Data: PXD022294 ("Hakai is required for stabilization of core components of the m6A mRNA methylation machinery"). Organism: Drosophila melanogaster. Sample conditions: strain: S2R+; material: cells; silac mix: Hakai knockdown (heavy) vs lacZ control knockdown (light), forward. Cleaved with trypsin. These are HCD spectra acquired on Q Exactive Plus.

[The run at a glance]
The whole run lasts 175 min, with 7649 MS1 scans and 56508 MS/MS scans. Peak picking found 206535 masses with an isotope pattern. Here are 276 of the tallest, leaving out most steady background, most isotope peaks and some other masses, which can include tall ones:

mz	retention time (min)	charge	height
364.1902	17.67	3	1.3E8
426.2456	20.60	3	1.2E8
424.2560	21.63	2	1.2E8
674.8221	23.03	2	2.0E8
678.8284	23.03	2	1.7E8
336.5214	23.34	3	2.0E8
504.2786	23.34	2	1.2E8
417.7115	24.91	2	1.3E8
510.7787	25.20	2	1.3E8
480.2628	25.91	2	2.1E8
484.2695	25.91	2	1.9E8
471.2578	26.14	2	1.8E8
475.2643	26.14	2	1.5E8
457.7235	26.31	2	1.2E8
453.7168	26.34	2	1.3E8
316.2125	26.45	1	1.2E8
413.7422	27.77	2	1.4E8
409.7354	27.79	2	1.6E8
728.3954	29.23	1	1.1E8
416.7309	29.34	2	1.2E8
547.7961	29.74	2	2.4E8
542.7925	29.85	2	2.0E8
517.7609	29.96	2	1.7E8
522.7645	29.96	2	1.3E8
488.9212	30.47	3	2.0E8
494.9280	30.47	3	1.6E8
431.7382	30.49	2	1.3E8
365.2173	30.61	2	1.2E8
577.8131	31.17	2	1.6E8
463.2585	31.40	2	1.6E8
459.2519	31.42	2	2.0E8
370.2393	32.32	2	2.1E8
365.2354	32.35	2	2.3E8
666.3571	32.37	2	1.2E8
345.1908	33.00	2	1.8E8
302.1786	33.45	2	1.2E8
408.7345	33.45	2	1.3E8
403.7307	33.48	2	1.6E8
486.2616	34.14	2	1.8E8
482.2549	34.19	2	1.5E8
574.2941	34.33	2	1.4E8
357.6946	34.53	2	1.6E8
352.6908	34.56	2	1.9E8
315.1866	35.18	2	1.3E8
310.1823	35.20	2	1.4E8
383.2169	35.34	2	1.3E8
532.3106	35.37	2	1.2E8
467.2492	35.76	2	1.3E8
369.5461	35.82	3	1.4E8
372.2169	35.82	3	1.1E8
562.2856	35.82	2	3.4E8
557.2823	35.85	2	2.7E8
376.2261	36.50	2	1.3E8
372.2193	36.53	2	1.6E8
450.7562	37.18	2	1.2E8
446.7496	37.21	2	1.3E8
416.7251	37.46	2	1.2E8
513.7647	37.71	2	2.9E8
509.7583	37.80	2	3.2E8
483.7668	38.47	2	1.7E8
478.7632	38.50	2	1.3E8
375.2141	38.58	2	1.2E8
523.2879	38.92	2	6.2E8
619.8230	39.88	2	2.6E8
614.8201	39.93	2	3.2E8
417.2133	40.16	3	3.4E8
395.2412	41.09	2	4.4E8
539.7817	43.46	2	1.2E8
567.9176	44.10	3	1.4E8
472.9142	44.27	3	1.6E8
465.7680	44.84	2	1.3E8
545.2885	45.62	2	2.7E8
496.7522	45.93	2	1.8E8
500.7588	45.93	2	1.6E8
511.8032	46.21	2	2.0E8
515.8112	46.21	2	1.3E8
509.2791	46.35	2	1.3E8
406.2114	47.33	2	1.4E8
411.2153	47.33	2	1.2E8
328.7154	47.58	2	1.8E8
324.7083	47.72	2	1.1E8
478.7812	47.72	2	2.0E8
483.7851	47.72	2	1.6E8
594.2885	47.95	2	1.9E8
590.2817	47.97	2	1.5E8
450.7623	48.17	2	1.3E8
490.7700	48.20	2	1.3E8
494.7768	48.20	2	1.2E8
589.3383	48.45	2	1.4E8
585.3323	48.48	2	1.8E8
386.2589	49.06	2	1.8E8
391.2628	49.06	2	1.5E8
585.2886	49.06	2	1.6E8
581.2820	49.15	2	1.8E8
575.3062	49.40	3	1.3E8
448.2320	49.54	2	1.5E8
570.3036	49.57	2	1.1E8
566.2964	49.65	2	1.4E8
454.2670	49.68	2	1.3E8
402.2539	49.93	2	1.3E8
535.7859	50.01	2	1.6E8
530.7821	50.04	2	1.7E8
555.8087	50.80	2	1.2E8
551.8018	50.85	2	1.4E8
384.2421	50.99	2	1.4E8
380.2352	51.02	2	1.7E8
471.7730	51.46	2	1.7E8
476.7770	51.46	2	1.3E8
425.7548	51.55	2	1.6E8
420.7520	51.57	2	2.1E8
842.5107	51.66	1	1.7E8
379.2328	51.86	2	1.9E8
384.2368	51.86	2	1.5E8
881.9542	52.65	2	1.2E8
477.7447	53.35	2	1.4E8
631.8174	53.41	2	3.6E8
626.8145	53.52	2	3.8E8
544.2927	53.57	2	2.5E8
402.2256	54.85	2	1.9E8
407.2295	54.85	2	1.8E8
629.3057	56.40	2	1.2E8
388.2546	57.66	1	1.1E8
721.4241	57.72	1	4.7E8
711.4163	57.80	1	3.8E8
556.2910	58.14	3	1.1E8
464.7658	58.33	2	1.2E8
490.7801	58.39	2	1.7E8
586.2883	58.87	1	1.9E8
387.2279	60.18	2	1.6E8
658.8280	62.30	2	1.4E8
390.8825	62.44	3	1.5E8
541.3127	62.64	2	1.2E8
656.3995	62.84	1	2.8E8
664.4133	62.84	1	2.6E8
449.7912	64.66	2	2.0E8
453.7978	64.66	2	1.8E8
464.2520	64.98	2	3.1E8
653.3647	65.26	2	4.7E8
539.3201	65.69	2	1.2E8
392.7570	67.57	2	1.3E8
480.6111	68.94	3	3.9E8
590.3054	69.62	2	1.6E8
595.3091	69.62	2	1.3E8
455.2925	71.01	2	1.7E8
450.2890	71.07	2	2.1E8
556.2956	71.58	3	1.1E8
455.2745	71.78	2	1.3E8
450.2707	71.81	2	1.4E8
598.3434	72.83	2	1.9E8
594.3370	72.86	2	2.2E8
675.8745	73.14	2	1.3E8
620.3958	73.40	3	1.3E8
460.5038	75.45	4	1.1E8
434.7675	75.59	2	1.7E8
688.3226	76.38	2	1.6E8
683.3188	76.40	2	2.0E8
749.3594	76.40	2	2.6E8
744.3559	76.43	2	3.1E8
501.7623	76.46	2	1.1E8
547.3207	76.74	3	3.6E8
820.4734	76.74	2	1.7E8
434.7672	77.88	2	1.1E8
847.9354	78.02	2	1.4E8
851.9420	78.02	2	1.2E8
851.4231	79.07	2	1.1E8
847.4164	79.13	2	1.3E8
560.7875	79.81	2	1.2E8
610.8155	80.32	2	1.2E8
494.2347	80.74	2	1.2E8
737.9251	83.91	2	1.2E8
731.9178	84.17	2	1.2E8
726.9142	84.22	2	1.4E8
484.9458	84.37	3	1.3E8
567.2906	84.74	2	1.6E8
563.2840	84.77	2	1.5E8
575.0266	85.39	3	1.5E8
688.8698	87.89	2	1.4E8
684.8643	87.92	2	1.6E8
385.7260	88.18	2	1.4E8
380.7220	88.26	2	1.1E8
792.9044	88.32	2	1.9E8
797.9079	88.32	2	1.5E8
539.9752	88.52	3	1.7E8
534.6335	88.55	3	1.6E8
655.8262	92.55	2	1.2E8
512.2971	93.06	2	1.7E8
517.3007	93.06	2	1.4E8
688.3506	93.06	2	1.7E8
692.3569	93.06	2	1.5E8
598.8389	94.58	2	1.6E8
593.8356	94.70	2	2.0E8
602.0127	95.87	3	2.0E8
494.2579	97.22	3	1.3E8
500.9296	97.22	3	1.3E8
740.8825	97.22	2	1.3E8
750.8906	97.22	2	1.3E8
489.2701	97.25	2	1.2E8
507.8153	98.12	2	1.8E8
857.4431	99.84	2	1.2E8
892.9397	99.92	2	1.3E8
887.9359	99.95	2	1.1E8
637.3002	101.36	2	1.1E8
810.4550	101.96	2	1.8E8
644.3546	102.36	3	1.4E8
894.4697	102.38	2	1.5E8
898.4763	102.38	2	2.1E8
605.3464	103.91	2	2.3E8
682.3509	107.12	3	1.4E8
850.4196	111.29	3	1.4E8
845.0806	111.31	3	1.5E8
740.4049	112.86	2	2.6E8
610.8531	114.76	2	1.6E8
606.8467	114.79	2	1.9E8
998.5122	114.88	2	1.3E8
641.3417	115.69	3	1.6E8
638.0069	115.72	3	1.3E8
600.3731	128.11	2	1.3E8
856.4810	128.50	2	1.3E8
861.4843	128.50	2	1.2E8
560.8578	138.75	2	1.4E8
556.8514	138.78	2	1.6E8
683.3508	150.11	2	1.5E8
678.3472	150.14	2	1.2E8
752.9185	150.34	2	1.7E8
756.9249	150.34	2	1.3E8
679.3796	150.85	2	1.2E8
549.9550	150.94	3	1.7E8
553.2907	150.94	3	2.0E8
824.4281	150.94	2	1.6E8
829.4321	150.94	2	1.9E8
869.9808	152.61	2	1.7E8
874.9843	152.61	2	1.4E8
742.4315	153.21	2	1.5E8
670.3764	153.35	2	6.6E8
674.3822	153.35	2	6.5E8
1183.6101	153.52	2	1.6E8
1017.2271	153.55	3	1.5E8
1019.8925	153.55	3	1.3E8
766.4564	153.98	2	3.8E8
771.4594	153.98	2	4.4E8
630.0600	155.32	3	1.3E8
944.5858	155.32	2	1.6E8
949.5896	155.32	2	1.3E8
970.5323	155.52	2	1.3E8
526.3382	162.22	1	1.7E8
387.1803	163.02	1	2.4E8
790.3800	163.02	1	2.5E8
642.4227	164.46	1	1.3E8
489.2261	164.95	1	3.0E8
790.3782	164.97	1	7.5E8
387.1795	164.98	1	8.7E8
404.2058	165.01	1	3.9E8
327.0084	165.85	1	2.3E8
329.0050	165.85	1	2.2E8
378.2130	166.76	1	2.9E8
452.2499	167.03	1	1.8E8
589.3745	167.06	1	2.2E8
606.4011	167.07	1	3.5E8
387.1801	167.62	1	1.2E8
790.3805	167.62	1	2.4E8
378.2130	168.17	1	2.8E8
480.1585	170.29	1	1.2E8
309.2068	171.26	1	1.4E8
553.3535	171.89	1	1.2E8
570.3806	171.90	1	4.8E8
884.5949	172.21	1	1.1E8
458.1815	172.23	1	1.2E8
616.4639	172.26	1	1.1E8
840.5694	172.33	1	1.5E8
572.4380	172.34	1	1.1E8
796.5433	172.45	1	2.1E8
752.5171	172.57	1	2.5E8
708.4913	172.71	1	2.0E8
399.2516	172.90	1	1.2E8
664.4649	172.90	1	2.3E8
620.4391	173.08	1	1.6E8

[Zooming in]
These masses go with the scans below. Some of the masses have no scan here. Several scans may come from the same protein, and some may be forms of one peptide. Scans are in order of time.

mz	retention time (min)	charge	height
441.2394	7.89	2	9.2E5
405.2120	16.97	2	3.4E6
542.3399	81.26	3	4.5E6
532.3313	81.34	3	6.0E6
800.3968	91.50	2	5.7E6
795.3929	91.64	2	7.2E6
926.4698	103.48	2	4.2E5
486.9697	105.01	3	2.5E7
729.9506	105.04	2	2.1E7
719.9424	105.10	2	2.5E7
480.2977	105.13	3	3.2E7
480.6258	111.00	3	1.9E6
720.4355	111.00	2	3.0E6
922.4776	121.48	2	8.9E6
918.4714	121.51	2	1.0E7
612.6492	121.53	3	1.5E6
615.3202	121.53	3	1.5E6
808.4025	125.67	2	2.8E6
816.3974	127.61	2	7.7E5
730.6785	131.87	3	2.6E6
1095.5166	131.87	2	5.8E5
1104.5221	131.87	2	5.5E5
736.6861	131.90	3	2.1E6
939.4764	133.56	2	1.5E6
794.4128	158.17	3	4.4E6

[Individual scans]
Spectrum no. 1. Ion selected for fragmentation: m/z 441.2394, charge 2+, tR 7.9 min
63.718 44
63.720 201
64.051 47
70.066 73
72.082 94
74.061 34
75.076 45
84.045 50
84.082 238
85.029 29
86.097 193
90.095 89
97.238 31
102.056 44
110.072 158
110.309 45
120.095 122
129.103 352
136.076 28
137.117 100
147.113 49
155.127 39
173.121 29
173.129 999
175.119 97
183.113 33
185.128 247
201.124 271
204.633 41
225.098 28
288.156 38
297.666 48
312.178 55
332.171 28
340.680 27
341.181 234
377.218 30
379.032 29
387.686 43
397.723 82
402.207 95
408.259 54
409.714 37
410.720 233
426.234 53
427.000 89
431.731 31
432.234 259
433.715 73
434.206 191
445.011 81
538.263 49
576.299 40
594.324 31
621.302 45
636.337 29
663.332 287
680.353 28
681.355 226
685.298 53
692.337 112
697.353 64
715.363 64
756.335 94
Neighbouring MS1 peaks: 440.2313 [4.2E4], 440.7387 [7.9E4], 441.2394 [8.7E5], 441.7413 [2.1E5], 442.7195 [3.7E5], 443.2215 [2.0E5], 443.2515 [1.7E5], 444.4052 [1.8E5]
First choice: SISGEGR(+10.01)R(+10.01)
Match probability: 0.98
Fragment annotation: a2 173.129, b2 201.124, prec-H2O++ 432.234, y1 185.128, y6++ 341.181, y6 681.355, imm L/I 86.097, y7++ 397.723, b7 697.353, y3 408.259, imm E-H2O 84.045, y5++ 297.666, imm E 102.056, b3 288.156, b2-H2O 183.113, y5 594.324

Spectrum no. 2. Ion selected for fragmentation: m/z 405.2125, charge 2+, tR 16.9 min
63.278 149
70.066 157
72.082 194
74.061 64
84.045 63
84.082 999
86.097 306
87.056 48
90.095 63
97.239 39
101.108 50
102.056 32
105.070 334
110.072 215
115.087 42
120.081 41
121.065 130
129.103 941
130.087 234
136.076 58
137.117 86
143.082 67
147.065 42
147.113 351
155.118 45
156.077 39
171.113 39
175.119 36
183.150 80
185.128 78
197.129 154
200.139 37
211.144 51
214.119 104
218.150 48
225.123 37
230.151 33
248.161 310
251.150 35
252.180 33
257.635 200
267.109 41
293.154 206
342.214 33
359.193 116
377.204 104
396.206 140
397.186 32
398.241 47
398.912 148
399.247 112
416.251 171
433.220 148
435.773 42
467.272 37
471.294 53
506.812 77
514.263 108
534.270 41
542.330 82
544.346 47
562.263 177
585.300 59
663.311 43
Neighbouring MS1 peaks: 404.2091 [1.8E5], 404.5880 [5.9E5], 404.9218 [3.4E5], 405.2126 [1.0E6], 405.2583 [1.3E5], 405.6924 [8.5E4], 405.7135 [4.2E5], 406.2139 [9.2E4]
First choice: (-17.03)-QLAHETK
Match probability: 0.99
Fragment annotation: imm K-NH3 84.082, y1-H2O 129.103, y1 147.113, y2 248.161, imm L/I 86.097, y1-NH3 130.087, imm H 110.072, y5++ 293.154, y4++ 257.635, b5 562.263, a2 197.129, b4 433.220, prec-H2O++ 396.206, y3-H2O 359.193, y4 514.263, y3 377.204, imm T 74.061, a1 84.045, y5 585.300, imm K 101.108, b6 663.311, a5 534.270, b2 225.123, y2-H2O 230.151, imm E 102.056

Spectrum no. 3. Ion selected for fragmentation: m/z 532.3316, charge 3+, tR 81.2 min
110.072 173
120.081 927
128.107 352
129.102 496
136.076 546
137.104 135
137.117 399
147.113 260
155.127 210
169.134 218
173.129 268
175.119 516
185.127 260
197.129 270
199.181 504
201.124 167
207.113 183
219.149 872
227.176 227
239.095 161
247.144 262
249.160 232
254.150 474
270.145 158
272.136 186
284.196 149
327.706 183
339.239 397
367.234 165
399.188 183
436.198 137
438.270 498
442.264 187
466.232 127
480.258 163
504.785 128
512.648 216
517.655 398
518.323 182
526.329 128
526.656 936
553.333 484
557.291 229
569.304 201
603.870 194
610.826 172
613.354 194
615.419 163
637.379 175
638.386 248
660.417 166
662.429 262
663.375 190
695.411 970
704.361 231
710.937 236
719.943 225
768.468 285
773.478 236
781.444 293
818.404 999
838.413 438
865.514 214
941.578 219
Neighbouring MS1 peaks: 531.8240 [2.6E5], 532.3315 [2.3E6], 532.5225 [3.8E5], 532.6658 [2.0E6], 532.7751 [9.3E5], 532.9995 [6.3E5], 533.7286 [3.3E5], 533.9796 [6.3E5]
First choice: RDLLRPTQLIITR
Match probability: 0.99
Fragment annotation: prec-NH3+++ 526.656, y1 175.119, y11++ 662.429, b12++ 710.937, y12++ 719.943, y8 941.578, b10++ 603.870, b2 272.136, b5++ 327.706, b5-NH3 637.379, b11++ 660.417, y5 615.419, prec-H2O+++ 526.329

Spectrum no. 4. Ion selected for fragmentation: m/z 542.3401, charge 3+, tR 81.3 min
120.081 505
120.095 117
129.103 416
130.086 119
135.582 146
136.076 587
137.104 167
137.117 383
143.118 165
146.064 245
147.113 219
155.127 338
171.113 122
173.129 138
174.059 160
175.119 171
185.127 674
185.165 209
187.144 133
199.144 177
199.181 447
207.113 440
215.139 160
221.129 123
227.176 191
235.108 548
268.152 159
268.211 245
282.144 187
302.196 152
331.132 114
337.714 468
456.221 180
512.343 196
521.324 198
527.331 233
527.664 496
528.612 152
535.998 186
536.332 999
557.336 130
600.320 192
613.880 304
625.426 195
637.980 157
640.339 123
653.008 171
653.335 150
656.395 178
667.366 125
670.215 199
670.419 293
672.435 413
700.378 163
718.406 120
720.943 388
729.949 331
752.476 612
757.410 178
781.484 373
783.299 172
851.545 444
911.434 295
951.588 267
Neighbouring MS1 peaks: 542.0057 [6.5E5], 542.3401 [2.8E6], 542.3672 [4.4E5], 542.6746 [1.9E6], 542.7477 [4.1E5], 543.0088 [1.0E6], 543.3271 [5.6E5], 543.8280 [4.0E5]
First choice: R(+10.01)DLLR(+10.01)PTQLIITR(+10.01)
Match probability: 0.99
Fragment annotation: prec-H2O+++ 536.332, y1 185.127, b5++ 337.714, y11++ 672.435, b12++ 720.943, y12++ 729.949, b10++ 613.880, b11++ 670.419, y8 951.588, y4 512.343, y5 625.426, b2 282.144, b9++ 557.336

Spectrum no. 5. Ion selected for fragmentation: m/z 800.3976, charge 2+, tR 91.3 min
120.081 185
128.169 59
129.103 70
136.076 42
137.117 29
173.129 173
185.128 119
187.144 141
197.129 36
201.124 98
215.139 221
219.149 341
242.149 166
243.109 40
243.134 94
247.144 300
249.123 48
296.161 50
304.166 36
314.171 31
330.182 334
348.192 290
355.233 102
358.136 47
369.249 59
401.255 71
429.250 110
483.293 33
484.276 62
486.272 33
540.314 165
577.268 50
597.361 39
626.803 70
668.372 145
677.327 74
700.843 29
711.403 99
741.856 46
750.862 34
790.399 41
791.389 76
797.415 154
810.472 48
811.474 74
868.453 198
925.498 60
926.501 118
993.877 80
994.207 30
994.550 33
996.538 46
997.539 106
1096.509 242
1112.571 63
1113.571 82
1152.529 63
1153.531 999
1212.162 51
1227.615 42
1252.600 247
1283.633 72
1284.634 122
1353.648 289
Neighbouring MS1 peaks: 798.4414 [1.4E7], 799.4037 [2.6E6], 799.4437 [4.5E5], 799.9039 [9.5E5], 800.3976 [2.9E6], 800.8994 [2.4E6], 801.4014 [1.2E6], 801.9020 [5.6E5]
First choice: VFTVGC(+125.05)AEQGQLGR(+10.01)
Match probability: 0.99
Fragment annotation: y10 1153.531, a2 219.149, b3-H2O 330.182, b2 247.144, b3 348.192, y12 1353.648, y11 1252.600, y9 1096.509, y8 868.453, imm F 120.081, internal TV-CO 173.129, y2 242.149, y5 540.314, y7 797.415, y6 668.372, y1 185.128, b4-H2O 429.250, y3 355.233, internal TV 201.124, prec-H2O++ 791.389, y12++ 677.327, y11++ 626.803, y10++ 577.268, internal FT 249.123, y13-H2O++ 741.856, y13++ 750.862, b5-H2O 486.272, y4 483.293

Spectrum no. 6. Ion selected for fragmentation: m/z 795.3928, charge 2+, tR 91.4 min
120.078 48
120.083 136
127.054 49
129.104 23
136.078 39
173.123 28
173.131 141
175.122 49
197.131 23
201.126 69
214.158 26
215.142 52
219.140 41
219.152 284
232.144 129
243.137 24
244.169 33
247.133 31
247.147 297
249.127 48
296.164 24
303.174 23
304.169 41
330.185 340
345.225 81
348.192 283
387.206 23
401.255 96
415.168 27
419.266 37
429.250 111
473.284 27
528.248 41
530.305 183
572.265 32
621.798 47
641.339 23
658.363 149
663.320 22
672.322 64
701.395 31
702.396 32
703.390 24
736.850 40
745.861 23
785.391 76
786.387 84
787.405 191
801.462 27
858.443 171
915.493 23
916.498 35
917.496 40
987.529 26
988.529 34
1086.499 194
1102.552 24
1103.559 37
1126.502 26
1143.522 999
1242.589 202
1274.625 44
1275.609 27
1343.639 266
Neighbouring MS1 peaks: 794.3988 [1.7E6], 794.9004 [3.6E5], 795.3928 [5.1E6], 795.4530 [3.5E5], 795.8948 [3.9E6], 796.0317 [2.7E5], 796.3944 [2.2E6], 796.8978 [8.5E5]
Compared with scan 5, the neutral mass is about 10.01 Da lighter. The peaks in common include that scan's b2 and b3. Shifted by that mass: that scan's y1 to 175.122, y2 to 232.144, y3 to 345.225, y4 to 473.284, y5 to 530.305.
First choice: VFTVGC(+125.05)AEQGQLGR
Match probability: 0.99
Fragment annotation: y10 1143.522, b3-H2O 330.185, b2 247.147, a2 219.152, b3 348.192, y12 1343.639, y11 1242.589, y9 1086.499, y7 787.405, y5 530.305, y8 858.443, y6 658.363, imm F 120.083, y2 232.144, b4-H2O 429.250, prec-H2O++ 786.387, y3 345.225, y12++ 672.322, y1 175.122, y11++ 621.798, y13-H2O++ 736.850, y10++ 572.265, y4 473.284, y10-NH3 1126.502, y6-NH3 641.339, y13++ 745.861, y12-H2O++ 663.320

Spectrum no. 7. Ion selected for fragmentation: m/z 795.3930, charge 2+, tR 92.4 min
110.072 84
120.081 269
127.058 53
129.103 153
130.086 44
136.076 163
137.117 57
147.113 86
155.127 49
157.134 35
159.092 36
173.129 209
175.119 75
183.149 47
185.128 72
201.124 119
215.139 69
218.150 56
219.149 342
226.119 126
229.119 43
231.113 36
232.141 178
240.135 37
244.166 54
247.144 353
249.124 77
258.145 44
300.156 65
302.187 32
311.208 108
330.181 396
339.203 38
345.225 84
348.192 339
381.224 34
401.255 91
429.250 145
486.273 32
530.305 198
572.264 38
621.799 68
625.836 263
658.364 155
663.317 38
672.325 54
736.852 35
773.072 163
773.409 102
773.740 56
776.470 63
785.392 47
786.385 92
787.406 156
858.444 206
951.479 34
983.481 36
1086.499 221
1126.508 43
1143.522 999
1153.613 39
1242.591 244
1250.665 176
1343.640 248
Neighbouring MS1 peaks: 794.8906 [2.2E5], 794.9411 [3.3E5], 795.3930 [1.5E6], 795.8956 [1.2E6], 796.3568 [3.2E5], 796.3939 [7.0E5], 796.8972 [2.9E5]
Same precursor as scan 6. The peaks in common include that scan's y8, y9, y10, y10++, y11, y11++, y12 and y12++.
First choice: VFTVGC(+125.05)AEQGQLGR
Match probability: 0.99
Fragment annotation: y10 1143.522, b3-H2O 330.181, b2 247.144, a2 219.149, b3 348.192, imm F 120.081, y12 1343.640, y11 1242.591, y9 1086.499, internal TV-CO 173.129, y8 858.444, y5 530.305, y2 232.141, y7 787.406, y6 658.364, b4-H2O 429.250, internal TV 201.124, prec-H2O++ 786.385, y3 345.225, internal FT 249.124, y1 175.119, y11++ 621.799, y12++ 672.325, internal TVG 258.145, y10++ 572.264, y12-H2O++ 663.317, internal TVG-H2O 240.135, internal FT-H2O 231.113, y13-H2O++ 736.852, b5-H2O 486.273

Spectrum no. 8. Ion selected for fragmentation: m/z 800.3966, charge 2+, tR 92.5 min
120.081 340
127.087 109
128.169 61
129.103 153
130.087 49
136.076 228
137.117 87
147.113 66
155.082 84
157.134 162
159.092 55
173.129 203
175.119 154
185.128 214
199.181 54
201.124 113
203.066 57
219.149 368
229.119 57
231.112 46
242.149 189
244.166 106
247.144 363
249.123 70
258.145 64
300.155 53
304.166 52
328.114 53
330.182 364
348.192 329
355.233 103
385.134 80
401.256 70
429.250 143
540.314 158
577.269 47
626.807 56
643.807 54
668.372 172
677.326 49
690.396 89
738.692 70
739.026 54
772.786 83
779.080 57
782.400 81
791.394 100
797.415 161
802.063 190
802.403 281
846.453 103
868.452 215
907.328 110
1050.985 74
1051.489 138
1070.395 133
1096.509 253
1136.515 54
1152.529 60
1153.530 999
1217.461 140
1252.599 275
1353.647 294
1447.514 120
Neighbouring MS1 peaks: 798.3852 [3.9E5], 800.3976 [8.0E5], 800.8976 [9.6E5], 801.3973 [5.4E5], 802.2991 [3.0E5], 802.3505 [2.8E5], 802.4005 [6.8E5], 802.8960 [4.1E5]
Same precursor as scan 5. Recurring here: scan 5's y8, y9, y10, y10++, y11, y11++, y12 and y12++.
First choice: VFTVGC(+125.05)AEQGQLGR(+10.01)
Match probability: 0.99
Fragment annotation: y10 1153.530, a2 219.149, b3-H2O 330.182, b2 247.144, imm F 120.081, b3 348.192, y12 1353.647, y11 1252.599, y9 1096.509, y8 868.452, y1 185.128, internal TV-CO 173.129, y2 242.149, y6 668.372, y7 797.415, y5 540.314, b4-H2O 429.250, internal TV 201.124, y3 355.233, prec-H2O++ 791.394, internal FT 249.123, internal TVG 258.145, y11++ 626.807, y12++ 677.326, y10++ 577.269, internal FT-H2O 231.112

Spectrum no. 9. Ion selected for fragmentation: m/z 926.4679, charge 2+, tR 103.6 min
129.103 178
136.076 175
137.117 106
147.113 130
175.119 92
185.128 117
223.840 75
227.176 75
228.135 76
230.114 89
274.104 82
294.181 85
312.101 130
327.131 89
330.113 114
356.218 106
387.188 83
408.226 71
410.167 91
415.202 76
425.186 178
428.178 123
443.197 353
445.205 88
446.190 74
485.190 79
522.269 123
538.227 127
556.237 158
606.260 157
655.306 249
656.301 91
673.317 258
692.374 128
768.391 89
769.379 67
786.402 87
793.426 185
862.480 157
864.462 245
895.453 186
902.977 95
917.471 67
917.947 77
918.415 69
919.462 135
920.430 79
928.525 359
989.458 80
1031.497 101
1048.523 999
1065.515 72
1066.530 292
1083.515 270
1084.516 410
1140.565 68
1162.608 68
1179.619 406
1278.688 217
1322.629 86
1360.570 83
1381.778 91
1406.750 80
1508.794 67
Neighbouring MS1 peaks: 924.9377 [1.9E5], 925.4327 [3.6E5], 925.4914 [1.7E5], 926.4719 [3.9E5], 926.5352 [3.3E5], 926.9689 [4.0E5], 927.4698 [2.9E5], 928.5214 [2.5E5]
First choice: ESQTQVIW(+15.99)ATGLNNFK
Match probability: 0.90
Fragment annotation: y9-H2O 1048.523, y10 1179.619, y9 1066.530, b6 673.317, b6-H2O 655.306, y8 864.462, y11 1278.688, y7 793.426, y1-H2O 129.103, b5-H2O 556.237, y1 147.113, y6 692.374, y4 522.269, b4-H2O 428.178, internal QT 230.114, b7-H2O 768.391, b3-H2O 327.131, internal SQTQ 445.205, b7 786.402, y2 294.181, y12 1406.750, prec-NH3++ 917.947, internal QV 228.135, b4 446.190, y3 408.226, b7-NH3 769.379, prec-H2O++ 917.471

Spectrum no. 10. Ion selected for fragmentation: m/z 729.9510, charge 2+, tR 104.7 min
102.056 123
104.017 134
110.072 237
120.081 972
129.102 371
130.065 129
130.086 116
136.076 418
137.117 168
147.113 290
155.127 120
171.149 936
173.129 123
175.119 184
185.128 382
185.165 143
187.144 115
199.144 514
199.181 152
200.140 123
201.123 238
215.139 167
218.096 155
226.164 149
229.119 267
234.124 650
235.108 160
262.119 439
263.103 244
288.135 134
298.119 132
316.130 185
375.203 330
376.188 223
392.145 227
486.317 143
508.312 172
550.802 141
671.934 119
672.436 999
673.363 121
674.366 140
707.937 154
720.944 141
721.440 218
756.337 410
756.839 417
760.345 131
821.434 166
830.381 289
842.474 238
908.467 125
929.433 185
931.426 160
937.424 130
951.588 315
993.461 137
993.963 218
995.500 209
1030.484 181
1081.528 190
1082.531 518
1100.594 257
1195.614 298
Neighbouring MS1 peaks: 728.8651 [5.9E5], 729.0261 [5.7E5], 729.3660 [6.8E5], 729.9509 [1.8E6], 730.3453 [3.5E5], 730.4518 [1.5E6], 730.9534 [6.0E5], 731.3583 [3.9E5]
First choice: DLLR(+10.01)PTQLIITR(+10.01)
Match probability: 0.30
Fragment annotation: y11++ 672.436, y1 185.128, y8 951.588, b2 229.119, a2 201.123, prec-NH3++ 721.440, b4 508.312, prec-H2O++ 720.944

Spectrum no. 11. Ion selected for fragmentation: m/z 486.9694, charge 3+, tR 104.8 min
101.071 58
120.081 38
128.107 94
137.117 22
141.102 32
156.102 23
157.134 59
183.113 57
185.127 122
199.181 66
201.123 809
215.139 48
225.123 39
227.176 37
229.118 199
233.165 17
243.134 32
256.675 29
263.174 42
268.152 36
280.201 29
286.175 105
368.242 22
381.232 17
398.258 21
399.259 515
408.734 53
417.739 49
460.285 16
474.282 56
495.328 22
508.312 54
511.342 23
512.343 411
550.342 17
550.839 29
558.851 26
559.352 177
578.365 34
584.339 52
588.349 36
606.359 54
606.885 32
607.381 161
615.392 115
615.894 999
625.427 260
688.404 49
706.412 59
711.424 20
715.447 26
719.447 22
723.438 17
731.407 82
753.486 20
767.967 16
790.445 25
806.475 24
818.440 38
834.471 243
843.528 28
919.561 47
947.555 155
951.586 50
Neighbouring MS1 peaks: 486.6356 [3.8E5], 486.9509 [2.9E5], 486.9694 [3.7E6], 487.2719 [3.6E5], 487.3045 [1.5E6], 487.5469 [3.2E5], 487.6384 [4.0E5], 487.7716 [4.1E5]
Against scan 4, the neutral mass is about 166.11 Da lighter. Recurring here: scan 4's y1, y4, y5 and y8. Moved by the same mass, divided by the ion's charge: that scan's b9++ to 474.282 (b8++ here).
First choice: DLLR(+10.01)PTQLIITR(+10.01)
Match probability: 0.99
Fragment annotation: y10++ 615.894, a2 201.123, y3 399.259, y4 512.343, y5 625.427, b7 834.471, b2 229.118, y9++ 559.352, y10-NH3++ 607.381, b8 947.555, y1 185.127, y2 286.175, internal LL-CO 199.181, b6 706.412, imm Q 101.071, b8++ 474.282, b4 508.312, b7-H2O++ 408.734, y8 951.586, b7++ 417.739, b6-H2O 688.404, internal IT 215.139, a8 919.561, internal LL 227.176, b10-H2O++ 578.365, y10-H2O++ 606.885, internal LR(+10.01) 280.201, y4++ 256.675, y9-NH3++ 550.839, a7 806.475, y6-H2O++ 368.242, y6 753.486, y9-H2O++ 550.342

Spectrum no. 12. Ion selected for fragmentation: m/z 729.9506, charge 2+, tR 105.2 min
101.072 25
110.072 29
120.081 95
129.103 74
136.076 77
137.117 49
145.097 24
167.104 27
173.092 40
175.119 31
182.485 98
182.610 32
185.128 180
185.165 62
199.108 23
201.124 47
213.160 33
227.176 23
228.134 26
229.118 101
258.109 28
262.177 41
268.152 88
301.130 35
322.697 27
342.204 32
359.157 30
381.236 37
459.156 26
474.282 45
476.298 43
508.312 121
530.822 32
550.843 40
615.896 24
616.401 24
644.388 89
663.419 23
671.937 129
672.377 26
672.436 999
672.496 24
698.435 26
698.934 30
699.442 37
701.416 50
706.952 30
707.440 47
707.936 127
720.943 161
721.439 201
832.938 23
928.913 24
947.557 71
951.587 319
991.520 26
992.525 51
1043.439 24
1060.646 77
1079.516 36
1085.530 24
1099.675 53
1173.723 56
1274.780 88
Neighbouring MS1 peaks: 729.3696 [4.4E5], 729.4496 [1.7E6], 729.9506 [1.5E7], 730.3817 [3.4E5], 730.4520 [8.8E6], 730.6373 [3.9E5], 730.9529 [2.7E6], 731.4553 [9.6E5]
Same neutral mass as scan 11, in a different charge state and at about the same time. Shared peaks include that scan's b2, b4, b8, b8++, y1, y8 and y10++.
First choice: DLLR(+10.01)PTQLIITR(+10.01)
Match probability: 0.99
Fragment annotation: y11++ 672.436, y8 951.587, prec-NH3++ 721.439, y1 185.128, prec-H2O++ 720.943, b4 508.312, b2 229.118, b11 1274.780, b9 1060.646, b8 947.557, b10 1173.723, y9-H2O 1099.675, a2 201.124, b8++ 474.282, y8++ 476.298, y9-NH3++ 550.843, b3 342.204, b9++ 530.822, imm Q 101.072, y10++ 13C 616.401, y10++ 615.896, internal PT 199.108, internal LL 227.176

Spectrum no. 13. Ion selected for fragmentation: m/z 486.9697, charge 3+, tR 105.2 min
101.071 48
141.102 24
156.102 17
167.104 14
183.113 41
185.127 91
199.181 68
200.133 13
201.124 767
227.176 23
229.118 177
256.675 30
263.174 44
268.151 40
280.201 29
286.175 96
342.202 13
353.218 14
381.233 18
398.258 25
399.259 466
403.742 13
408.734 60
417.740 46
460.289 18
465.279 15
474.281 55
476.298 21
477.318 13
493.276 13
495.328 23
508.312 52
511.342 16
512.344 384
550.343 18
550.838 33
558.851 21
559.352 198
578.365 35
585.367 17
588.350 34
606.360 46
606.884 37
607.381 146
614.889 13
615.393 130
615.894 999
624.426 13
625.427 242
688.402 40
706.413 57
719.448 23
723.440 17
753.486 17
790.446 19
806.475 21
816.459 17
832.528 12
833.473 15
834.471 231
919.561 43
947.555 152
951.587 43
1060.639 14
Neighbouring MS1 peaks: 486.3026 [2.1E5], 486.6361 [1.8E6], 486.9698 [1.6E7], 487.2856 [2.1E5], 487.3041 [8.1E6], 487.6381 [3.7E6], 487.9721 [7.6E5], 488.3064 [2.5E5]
The same neutral mass as scan 12, in a different charge state and at about the same time. Shared peaks include scan 12's b4, b8, b8++, b9, y1, y8, y8++ and y10++.
First choice: DLLR(+10.01)PTQLIITR(+10.01)
Match probability: 0.99
Fragment annotation: y10++ 615.894, a2 201.124, y3 399.259, y4 512.344, y5 625.427, b7 834.471, y9++ 559.352, b2 229.118, b8 947.555, y10-NH3++ 607.381, y2 286.175, y1 185.127, internal LL-CO 199.181, b7-H2O++ 408.734, b6 706.413, b8++ 474.281, b4 508.312, imm Q 101.071, b7++ 417.740, y8 951.587, a8 919.561, b6-H2O 688.402, y10-H2O++ 606.884, b10-H2O++ 578.365, y9-NH3++ 550.838, y4++ 256.675, internal LR(+10.01) 280.201, internal LL 227.176, a7 806.475, y8++ 476.298, y9-H2O++ 550.343, y6 753.486, b7-H2O 816.459, b8-H2O++ 465.279, b9 1060.639, internal R(+10.01)PTQ 493.276, y3++ 200.133, b3 342.202

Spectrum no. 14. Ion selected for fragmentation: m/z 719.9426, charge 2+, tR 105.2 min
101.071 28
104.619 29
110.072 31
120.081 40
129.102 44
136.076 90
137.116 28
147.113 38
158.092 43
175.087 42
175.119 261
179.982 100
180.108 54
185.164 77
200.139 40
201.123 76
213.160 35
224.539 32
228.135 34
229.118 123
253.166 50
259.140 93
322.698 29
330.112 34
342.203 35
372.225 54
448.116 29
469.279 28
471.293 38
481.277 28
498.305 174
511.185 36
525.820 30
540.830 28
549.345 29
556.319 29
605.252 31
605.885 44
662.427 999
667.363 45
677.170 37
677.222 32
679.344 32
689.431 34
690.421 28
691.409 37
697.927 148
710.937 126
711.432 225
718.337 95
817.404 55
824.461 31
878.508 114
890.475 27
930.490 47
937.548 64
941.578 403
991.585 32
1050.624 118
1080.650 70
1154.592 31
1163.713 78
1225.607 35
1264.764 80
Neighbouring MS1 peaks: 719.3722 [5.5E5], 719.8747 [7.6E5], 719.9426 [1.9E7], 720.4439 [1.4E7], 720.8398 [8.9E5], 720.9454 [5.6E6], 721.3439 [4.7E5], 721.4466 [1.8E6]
Compared with scan 11, the neutral mass is about 20.02 Da lighter. Recurring here: that scan's b2. Moved by the same mass, divided by the ion's charge: scan 11's y9++ to 549.345, y10++ to 605.885.
First choice: DLLRPTQLIITR
Match probability: 0.99
Fragment annotation: y11++ 662.427, y8 941.578, y1 175.119, prec-NH3++ 711.432, b4 498.305, prec-H2O++ 710.937, b2 229.118, b9 1050.624, y2-NH3 259.140, b11 1264.764, b10 1163.713, a2 201.123, y9-NH3 1080.650, b8 937.548, y3-NH3 372.225, y10++ 605.885, y1-NH3 158.092, y8++ 471.293, b3 342.203, b7 824.461, b9++ 525.820, y9++ 549.345, b8++ 469.279, b4-NH3 481.277, imm Q 101.071, y9-NH3++ 540.830

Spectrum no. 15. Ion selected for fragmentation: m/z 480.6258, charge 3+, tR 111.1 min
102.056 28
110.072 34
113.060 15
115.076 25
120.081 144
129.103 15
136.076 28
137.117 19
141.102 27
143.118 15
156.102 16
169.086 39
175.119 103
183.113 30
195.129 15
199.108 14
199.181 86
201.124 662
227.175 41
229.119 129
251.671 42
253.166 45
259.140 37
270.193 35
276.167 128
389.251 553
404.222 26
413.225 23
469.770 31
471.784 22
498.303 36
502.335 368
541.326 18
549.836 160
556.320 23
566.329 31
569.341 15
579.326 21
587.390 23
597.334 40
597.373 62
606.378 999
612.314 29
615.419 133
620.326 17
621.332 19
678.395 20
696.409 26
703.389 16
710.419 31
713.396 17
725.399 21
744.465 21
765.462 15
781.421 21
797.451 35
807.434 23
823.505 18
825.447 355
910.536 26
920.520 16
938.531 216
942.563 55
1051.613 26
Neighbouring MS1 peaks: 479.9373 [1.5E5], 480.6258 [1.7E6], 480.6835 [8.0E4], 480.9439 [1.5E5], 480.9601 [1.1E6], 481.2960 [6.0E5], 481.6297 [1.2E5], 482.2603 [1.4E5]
Against scan 14, the neutral mass is about 0.98 Da heavier. Recurring here: that scan's b2, b4 and y1. Moved by the same mass, divided by the ion's charge: that scan's b7 to 825.447, b8 to 938.531, b8++ to 469.770, b9 to 1051.613, y8 to 942.563.
First choice: DLLRPTQ(+0.98)LIITR
Match probability: 0.99
Fragment annotation: y10++ 606.378, a2 201.124, y3 389.251, y4 502.335, b7 825.447, b8 938.531, y9++ 549.836, y5 615.419, b2 229.119, y2 276.167, y1 175.119, internal LL-CO 199.181, y10-H2O++ 597.373, y8 942.563, y4++ 251.671, internal LL 227.175, y2-NH3 259.140, b4 498.303, a7 797.451, internal LR 270.193, b8++ 469.770, a8 910.536, b7-H2O++ 404.222, b9 1051.613, b6 696.409, b7++ 413.225, b7-H2O 807.434, y8++ 471.784, y6 744.465, b6-H2O 678.395, y9-NH3++ 541.326, b8-H2O 920.520, y3++ 195.129, internal PT 199.108

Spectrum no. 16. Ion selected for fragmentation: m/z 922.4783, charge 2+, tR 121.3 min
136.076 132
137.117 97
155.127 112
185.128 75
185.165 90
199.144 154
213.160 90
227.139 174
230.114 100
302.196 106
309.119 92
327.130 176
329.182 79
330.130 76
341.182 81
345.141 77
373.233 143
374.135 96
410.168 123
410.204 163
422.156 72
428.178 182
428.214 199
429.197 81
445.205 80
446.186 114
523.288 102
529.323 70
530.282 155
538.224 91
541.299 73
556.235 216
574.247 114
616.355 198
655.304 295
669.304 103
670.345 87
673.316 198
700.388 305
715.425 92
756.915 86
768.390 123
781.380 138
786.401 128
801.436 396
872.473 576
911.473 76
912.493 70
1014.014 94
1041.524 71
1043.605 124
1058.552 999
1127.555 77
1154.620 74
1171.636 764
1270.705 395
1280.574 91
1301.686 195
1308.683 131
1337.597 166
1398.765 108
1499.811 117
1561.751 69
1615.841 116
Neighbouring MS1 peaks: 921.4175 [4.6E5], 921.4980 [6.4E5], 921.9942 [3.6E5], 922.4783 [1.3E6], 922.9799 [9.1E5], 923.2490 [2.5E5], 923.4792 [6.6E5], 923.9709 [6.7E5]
Relative to scan 9, the neutral mass is about 7.98 Da lighter. The peaks in common include that scan's b4, b6 and b7. Shifted by that mass: scan 9's y9 to 1058.552, y10 to 1171.636, y11 to 1270.705, y12 to 1398.765.
First choice: ESQTQVIWATGLNNFK(+8.01)
Match probability: 0.99
Fragment annotation: y9 1058.552, y10 1171.636, y8 872.473, y7 801.436, y11 1270.705, y6 700.388, b6-H2O 655.304, b5-H2O 556.235, b6 673.316, b4-H2O 428.178, b3-H2O 327.130, y4 530.282, b7 786.401, b7-H2O 768.390, y13 1499.811, b4 446.186, b5 574.247, y1 155.127, y12 1398.765, y2 302.196, internal QT 230.114, y1-H2O 137.117, internal VI 213.160, internal VI-CO 185.165, internal SQTQ 445.205, internal TQV 329.182, b3 345.141, y10-NH3 1154.620, y9-NH3 1041.524

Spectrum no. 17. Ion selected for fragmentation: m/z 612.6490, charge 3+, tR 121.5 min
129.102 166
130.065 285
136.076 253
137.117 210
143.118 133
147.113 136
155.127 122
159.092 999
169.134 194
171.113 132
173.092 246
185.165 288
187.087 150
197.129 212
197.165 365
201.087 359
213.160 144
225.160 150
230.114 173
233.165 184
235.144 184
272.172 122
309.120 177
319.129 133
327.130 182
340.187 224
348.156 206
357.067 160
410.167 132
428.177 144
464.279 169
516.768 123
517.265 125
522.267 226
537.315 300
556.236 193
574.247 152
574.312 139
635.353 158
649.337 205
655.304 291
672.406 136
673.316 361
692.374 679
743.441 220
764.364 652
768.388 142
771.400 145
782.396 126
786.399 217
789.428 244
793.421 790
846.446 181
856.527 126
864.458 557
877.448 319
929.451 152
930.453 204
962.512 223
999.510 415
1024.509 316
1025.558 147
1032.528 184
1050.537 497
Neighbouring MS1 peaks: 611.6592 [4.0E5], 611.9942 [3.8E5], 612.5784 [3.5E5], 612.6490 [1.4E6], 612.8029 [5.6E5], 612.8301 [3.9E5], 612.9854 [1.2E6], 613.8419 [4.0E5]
Compared with scan 16, the neutral mass is about 8.02 Da lighter. Shared peaks include scan 16's b5, b6 and b7. Moved by the same mass: that scan's y1 to 147.113, y4 to 522.267, y6 to 692.374, y7 to 793.421, y8 to 864.458.
First choice: ESQTQVIWATGLNNFK
Match probability: 0.99
Fragment annotation: imm W 159.092, y7 793.421, y6 692.374, y8 864.458, y9 1050.537, b6 673.316, b6-H2O 655.304, internal VI-CO 185.165, internal AT 173.092, y4 522.267, b7 786.399, b5-H2O 556.236, y9-H2O 1032.528, b3-H2O 327.130, y8-H2O 846.446, internal QT 230.114, y1-H2O 129.102, y5 635.353, b5 574.247, internal VI 213.160, b4-H2O 428.177, b7-H2O 768.388, y1 147.113, internal GL-CO 143.118, internal GL 171.113, y9-NH3++ 517.265, y9-H2O++ 516.768

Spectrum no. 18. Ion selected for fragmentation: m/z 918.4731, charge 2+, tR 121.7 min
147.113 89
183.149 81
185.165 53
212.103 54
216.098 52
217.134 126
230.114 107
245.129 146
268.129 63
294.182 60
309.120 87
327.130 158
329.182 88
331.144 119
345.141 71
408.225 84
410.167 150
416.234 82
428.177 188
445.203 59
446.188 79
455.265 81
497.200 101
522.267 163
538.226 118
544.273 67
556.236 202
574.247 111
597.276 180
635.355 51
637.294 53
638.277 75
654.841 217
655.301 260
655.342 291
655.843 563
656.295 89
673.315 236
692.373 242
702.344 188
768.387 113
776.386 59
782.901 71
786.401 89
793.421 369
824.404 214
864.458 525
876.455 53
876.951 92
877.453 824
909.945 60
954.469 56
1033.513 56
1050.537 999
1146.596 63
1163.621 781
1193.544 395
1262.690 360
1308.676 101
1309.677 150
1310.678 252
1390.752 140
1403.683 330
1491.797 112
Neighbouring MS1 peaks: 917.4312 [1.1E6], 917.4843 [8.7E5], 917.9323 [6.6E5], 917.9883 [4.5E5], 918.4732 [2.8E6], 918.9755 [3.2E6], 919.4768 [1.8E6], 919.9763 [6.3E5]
Same neutral mass as scan 17, in a different charge state and at about the same time. Recurring here: that scan's b7, y1, y4, y5, y6, y7, y8 and y9.
First choice: ESQTQVIWATGLNNFK
Match probability: 0.99
Fragment annotation: y9 1050.537, y10 1163.621, y8 864.458, y7 793.421, y11 1262.690, b6-H2O 655.301, y6 692.373, b6 673.315, b5-H2O 556.236, b4-H2O 428.177, y4 522.267, b3-H2O 327.130, y12 1390.752, b7-H2O 768.387, y13 1491.797, b5 574.247, internal QT 230.114, b7 786.401, b6-NH3 656.295, y1 147.113, internal TQV 329.182, y3 408.225, b4 446.188, b3 345.141, y10-NH3 1146.596, y2 294.182, internal SQTQ 445.203, y9-NH3 1033.513, b8-H2O 954.469, internal QT-H2O 212.103, internal SQ 216.098, y5 635.355

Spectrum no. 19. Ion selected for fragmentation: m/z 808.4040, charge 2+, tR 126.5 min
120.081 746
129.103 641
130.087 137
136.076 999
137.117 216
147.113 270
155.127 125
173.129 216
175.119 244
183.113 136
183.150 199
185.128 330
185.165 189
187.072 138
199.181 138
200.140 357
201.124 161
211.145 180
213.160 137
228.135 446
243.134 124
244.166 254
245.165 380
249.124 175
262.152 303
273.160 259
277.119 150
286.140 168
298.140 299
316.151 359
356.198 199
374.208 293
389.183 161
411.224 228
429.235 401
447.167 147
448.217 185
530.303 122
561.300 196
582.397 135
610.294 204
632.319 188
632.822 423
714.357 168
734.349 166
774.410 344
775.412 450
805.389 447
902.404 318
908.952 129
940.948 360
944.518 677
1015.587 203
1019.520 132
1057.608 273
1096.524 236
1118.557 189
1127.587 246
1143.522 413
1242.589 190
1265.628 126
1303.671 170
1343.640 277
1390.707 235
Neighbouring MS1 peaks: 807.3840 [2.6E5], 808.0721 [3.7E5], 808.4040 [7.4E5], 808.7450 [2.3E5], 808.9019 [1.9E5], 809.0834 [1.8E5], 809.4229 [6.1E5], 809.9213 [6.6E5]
First choice: (+26.02)-VFTVGC(+125.05)AEQGQLGR
Match probability: 0.35
Fragment annotation: imm F 120.081, b10 1143.522, a2 245.165, b3 374.208, y12 1343.640, b2 273.160, y1 175.119, b3-H2O 356.198, y11 1242.589, b5 530.303

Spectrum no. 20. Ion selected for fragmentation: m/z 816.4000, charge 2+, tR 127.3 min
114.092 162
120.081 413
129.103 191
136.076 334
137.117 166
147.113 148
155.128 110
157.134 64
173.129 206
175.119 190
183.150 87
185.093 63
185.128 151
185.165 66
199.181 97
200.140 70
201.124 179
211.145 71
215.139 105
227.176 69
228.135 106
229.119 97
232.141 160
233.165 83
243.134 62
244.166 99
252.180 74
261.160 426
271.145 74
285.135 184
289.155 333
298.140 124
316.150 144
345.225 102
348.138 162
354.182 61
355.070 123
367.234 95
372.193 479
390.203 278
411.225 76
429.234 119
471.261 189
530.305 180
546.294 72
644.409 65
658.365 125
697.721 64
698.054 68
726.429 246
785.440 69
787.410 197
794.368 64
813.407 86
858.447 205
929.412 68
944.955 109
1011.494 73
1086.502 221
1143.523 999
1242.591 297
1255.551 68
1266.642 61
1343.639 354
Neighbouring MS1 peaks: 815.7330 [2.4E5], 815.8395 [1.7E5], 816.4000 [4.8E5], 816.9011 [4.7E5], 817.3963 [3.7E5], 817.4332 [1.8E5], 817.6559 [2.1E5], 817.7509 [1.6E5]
Relative to scan 7, the neutral mass is about 42.01 Da heavier. Recurring here: that scan's y5, y6, y7, y8, y9, y10, y11 and y12. Shifted by that mass: that scan's b2 to 289.155, b3 to 390.203.
First choice: (+42.01)-VFTVGC(+125.05)AEQGQLGR
Match probability: 0.80
Fragment annotation: y10 1143.523, b3-H2O 372.193, a2 261.160, imm F 120.081, y12 1343.639, b2 289.155, y11 1242.591, b3 390.203, y9 1086.502, internal TV-CO 173.129, y8 858.447, y7 787.410, y1 175.119, b4-H2O 471.261, y5 530.305, internal TV 201.124, a1 114.092, y2 232.141, y6 658.365, y3 345.225, b2-H2O 271.145, b5 546.294

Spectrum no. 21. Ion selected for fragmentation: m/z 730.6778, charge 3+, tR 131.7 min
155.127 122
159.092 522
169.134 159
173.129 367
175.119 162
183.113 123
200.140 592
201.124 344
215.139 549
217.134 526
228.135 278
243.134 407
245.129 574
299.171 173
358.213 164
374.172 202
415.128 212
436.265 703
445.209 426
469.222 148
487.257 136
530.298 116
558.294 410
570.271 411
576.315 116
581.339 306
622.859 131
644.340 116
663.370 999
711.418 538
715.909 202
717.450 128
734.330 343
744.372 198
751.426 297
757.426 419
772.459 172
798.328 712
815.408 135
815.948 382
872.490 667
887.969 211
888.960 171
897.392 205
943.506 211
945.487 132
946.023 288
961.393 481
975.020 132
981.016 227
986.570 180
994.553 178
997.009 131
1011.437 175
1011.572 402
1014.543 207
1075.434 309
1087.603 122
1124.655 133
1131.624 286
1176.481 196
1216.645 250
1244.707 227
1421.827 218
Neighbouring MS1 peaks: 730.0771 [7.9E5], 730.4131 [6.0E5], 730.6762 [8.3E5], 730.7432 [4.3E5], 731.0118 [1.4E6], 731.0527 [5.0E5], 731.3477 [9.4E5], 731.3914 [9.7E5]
First choice: AKPFEAIWATNYC(+125.05)TFM(+15.99)R
Match probability: 0.99
Fragment annotation: y5 798.328, b2 200.140, imm W 159.092, y6 961.393, internal PFEA 445.209, b7 757.426, y4 570.271, b10++ 558.294, y5-CH4SO 734.330, y7 1075.434, b8 943.506, b9 1014.543, y6-CH4SO 897.392, internal PFE 374.172, internal PFEAIW 744.372, y8 1176.481, y7-CH4SO 1011.437, y1 175.119, y3 469.222, b2-NH3 183.113, b6 644.340

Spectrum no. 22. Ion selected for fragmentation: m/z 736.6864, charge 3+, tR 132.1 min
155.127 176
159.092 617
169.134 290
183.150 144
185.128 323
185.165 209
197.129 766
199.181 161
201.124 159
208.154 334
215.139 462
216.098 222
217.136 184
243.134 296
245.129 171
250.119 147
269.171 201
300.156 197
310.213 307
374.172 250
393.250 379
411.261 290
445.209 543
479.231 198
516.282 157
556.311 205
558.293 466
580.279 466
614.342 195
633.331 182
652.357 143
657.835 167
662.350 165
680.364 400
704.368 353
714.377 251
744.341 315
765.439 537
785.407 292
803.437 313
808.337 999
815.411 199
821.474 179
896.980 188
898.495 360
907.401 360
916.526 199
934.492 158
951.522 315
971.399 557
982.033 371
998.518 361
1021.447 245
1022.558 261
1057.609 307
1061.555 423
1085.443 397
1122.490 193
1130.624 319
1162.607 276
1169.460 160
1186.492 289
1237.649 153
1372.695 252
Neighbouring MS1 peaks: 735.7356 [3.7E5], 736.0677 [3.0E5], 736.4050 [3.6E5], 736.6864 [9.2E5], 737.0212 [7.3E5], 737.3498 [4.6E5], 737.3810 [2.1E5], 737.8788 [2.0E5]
First choice: AK(+8.01)PFEAIWATNYC(+125.05)TFM(+15.99)R(+10.01)
Match probability: 0.99
Fragment annotation: y5 808.337, imm W 159.092, y6 971.399, internal PFEA 445.209, b7 765.439, internal PFEAI 558.293, y4 580.279, y7 1085.443, y6-CH4SO 907.401, b2 208.154, y1 185.128, b8 951.522, y5-CH4SO 744.341, y8 1186.492, b9 1022.558, internal PFE 374.172, y7-CH4SO 1021.447, y3 479.231, y8-CH4SO 1122.490, y8-NH3 1169.460, b8-NH3 934.492, y4-CH4SO 516.282, b11 1237.649, b6 652.357

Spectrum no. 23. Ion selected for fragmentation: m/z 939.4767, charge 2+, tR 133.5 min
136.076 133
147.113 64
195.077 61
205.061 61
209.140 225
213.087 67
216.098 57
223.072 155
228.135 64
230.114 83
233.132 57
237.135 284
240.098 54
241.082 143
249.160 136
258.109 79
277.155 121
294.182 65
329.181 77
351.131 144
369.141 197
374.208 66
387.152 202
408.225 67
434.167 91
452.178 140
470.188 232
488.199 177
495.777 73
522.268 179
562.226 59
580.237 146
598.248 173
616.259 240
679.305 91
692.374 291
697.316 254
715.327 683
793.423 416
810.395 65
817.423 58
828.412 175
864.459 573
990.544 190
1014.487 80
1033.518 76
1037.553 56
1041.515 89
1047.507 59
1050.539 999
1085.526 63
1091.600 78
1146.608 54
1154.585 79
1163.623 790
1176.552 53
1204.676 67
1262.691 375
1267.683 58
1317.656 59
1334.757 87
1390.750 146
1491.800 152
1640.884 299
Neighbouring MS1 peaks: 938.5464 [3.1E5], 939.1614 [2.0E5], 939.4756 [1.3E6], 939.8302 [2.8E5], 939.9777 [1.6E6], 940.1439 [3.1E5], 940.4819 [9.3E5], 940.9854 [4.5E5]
Against scan 18, the neutral mass is about 42.01 Da heavier. Shared peaks include scan 18's y6, y7, y8, y9, y10, y11, y12 and y13. Moved by the same mass: that scan's b3 to 387.152, b4 to 488.199, b5 to 616.259, b6 to 715.327, b7 to 828.412.
First choice: (+42.01)-ESQTQVIWATGLNNFK
Match probability: 0.85
Fragment annotation: y9 1050.539, y10 1163.623, b6 715.327, y8 864.459, y7 793.423, y11 1262.691, y6 692.374, b6-H2O 697.316, b5 616.259, b4-H2O 470.188, b3 387.152, b3-H2O 369.141, y4 522.268, b4 488.199, b7 828.412, b5-H2O 598.248, y13 1491.800, y12 1390.750, b2-H2O 241.082, y2-NH3 277.155, internal QT 230.114, b8 1014.487, internal TQV 329.181, y9-NH3 1033.518, y3 408.225, y2 294.182, b7-H2O 810.395, y1 147.113, internal QV 228.135, b9 1085.526, internal SQ 216.098

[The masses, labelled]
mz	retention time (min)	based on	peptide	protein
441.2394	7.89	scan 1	SISGEGR(+10.01)R(+10.01)	Rcc1
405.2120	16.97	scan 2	(-17.03)-QLAHETK	Rcc1
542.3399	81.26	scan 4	R(+10.01)DLLR(+10.01)PTQLIITR(+10.01)	Rcc1
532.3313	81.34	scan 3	RDLLRPTQLIITR	Rcc1
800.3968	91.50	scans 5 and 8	VFTVGC(+125.05)AEQGQLGR(+10.01)	Rcc1
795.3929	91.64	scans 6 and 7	VFTVGC(+125.05)AEQGQLGR	Rcc1
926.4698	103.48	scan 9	ESQTQVIW(+15.99)ATGLNNFK	Rcc1
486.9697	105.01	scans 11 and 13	DLLR(+10.01)PTQLIITR(+10.01)	Rcc1
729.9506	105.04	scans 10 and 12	DLLR(+10.01)PTQLIITR(+10.01)	Rcc1
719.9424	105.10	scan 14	DLLRPTQLIITR	Rcc1
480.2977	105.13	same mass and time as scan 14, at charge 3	DLLRPTQLIITR	Rcc1
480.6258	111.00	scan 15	DLLRPTQ(+0.98)LIITR	Rcc1
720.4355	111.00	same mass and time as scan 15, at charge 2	DLLRPTQ(+0.98)LIITR	Rcc1
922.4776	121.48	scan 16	ESQTQVIWATGLNNFK(+8.01)	Rcc1
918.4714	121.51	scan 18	ESQTQVIWATGLNNFK	Rcc1
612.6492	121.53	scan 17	ESQTQVIWATGLNNFK	Rcc1
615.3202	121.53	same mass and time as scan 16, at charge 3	ESQTQVIWATGLNNFK(+8.01)	Rcc1
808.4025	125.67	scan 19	(+26.02)-VFTVGC(+125.05)AEQGQLGR (only a guess)	Rcc1, if the peptide is right
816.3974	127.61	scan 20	(+42.01)-VFTVGC(+125.05)AEQGQLGR (uncertain)	Rcc1, if the peptide is right
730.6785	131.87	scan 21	AKPFEAIWATNYC(+125.05)TFM(+15.99)R	Rcc1
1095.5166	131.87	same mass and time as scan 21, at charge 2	AKPFEAIWATNYC(+125.05)TFM(+15.99)R	Rcc1
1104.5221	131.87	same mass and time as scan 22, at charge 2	AK(+8.01)PFEAIWATNYC(+125.05)TFM(+15.99)R(+10.01)	Rcc1
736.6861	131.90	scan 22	AK(+8.01)PFEAIWATNYC(+125.05)TFM(+15.99)R(+10.01)	Rcc1
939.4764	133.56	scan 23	(+42.01)-ESQTQVIWATGLNNFK	Rcc1
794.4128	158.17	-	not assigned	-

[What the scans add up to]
- Scans 1, 2, 3, 4, 5, 6, 7, 8, 9, 11, 12, 13, 14, 15, 16, 17, 18, 21, 22 and 23: 7 peptides of Regulator of chromosome condensation (Rcc1, P25171). These scans cover residues 199-212, 217-224 and 227-279 of its 547 residues. Scans 10, 19 and 20 may belong here too.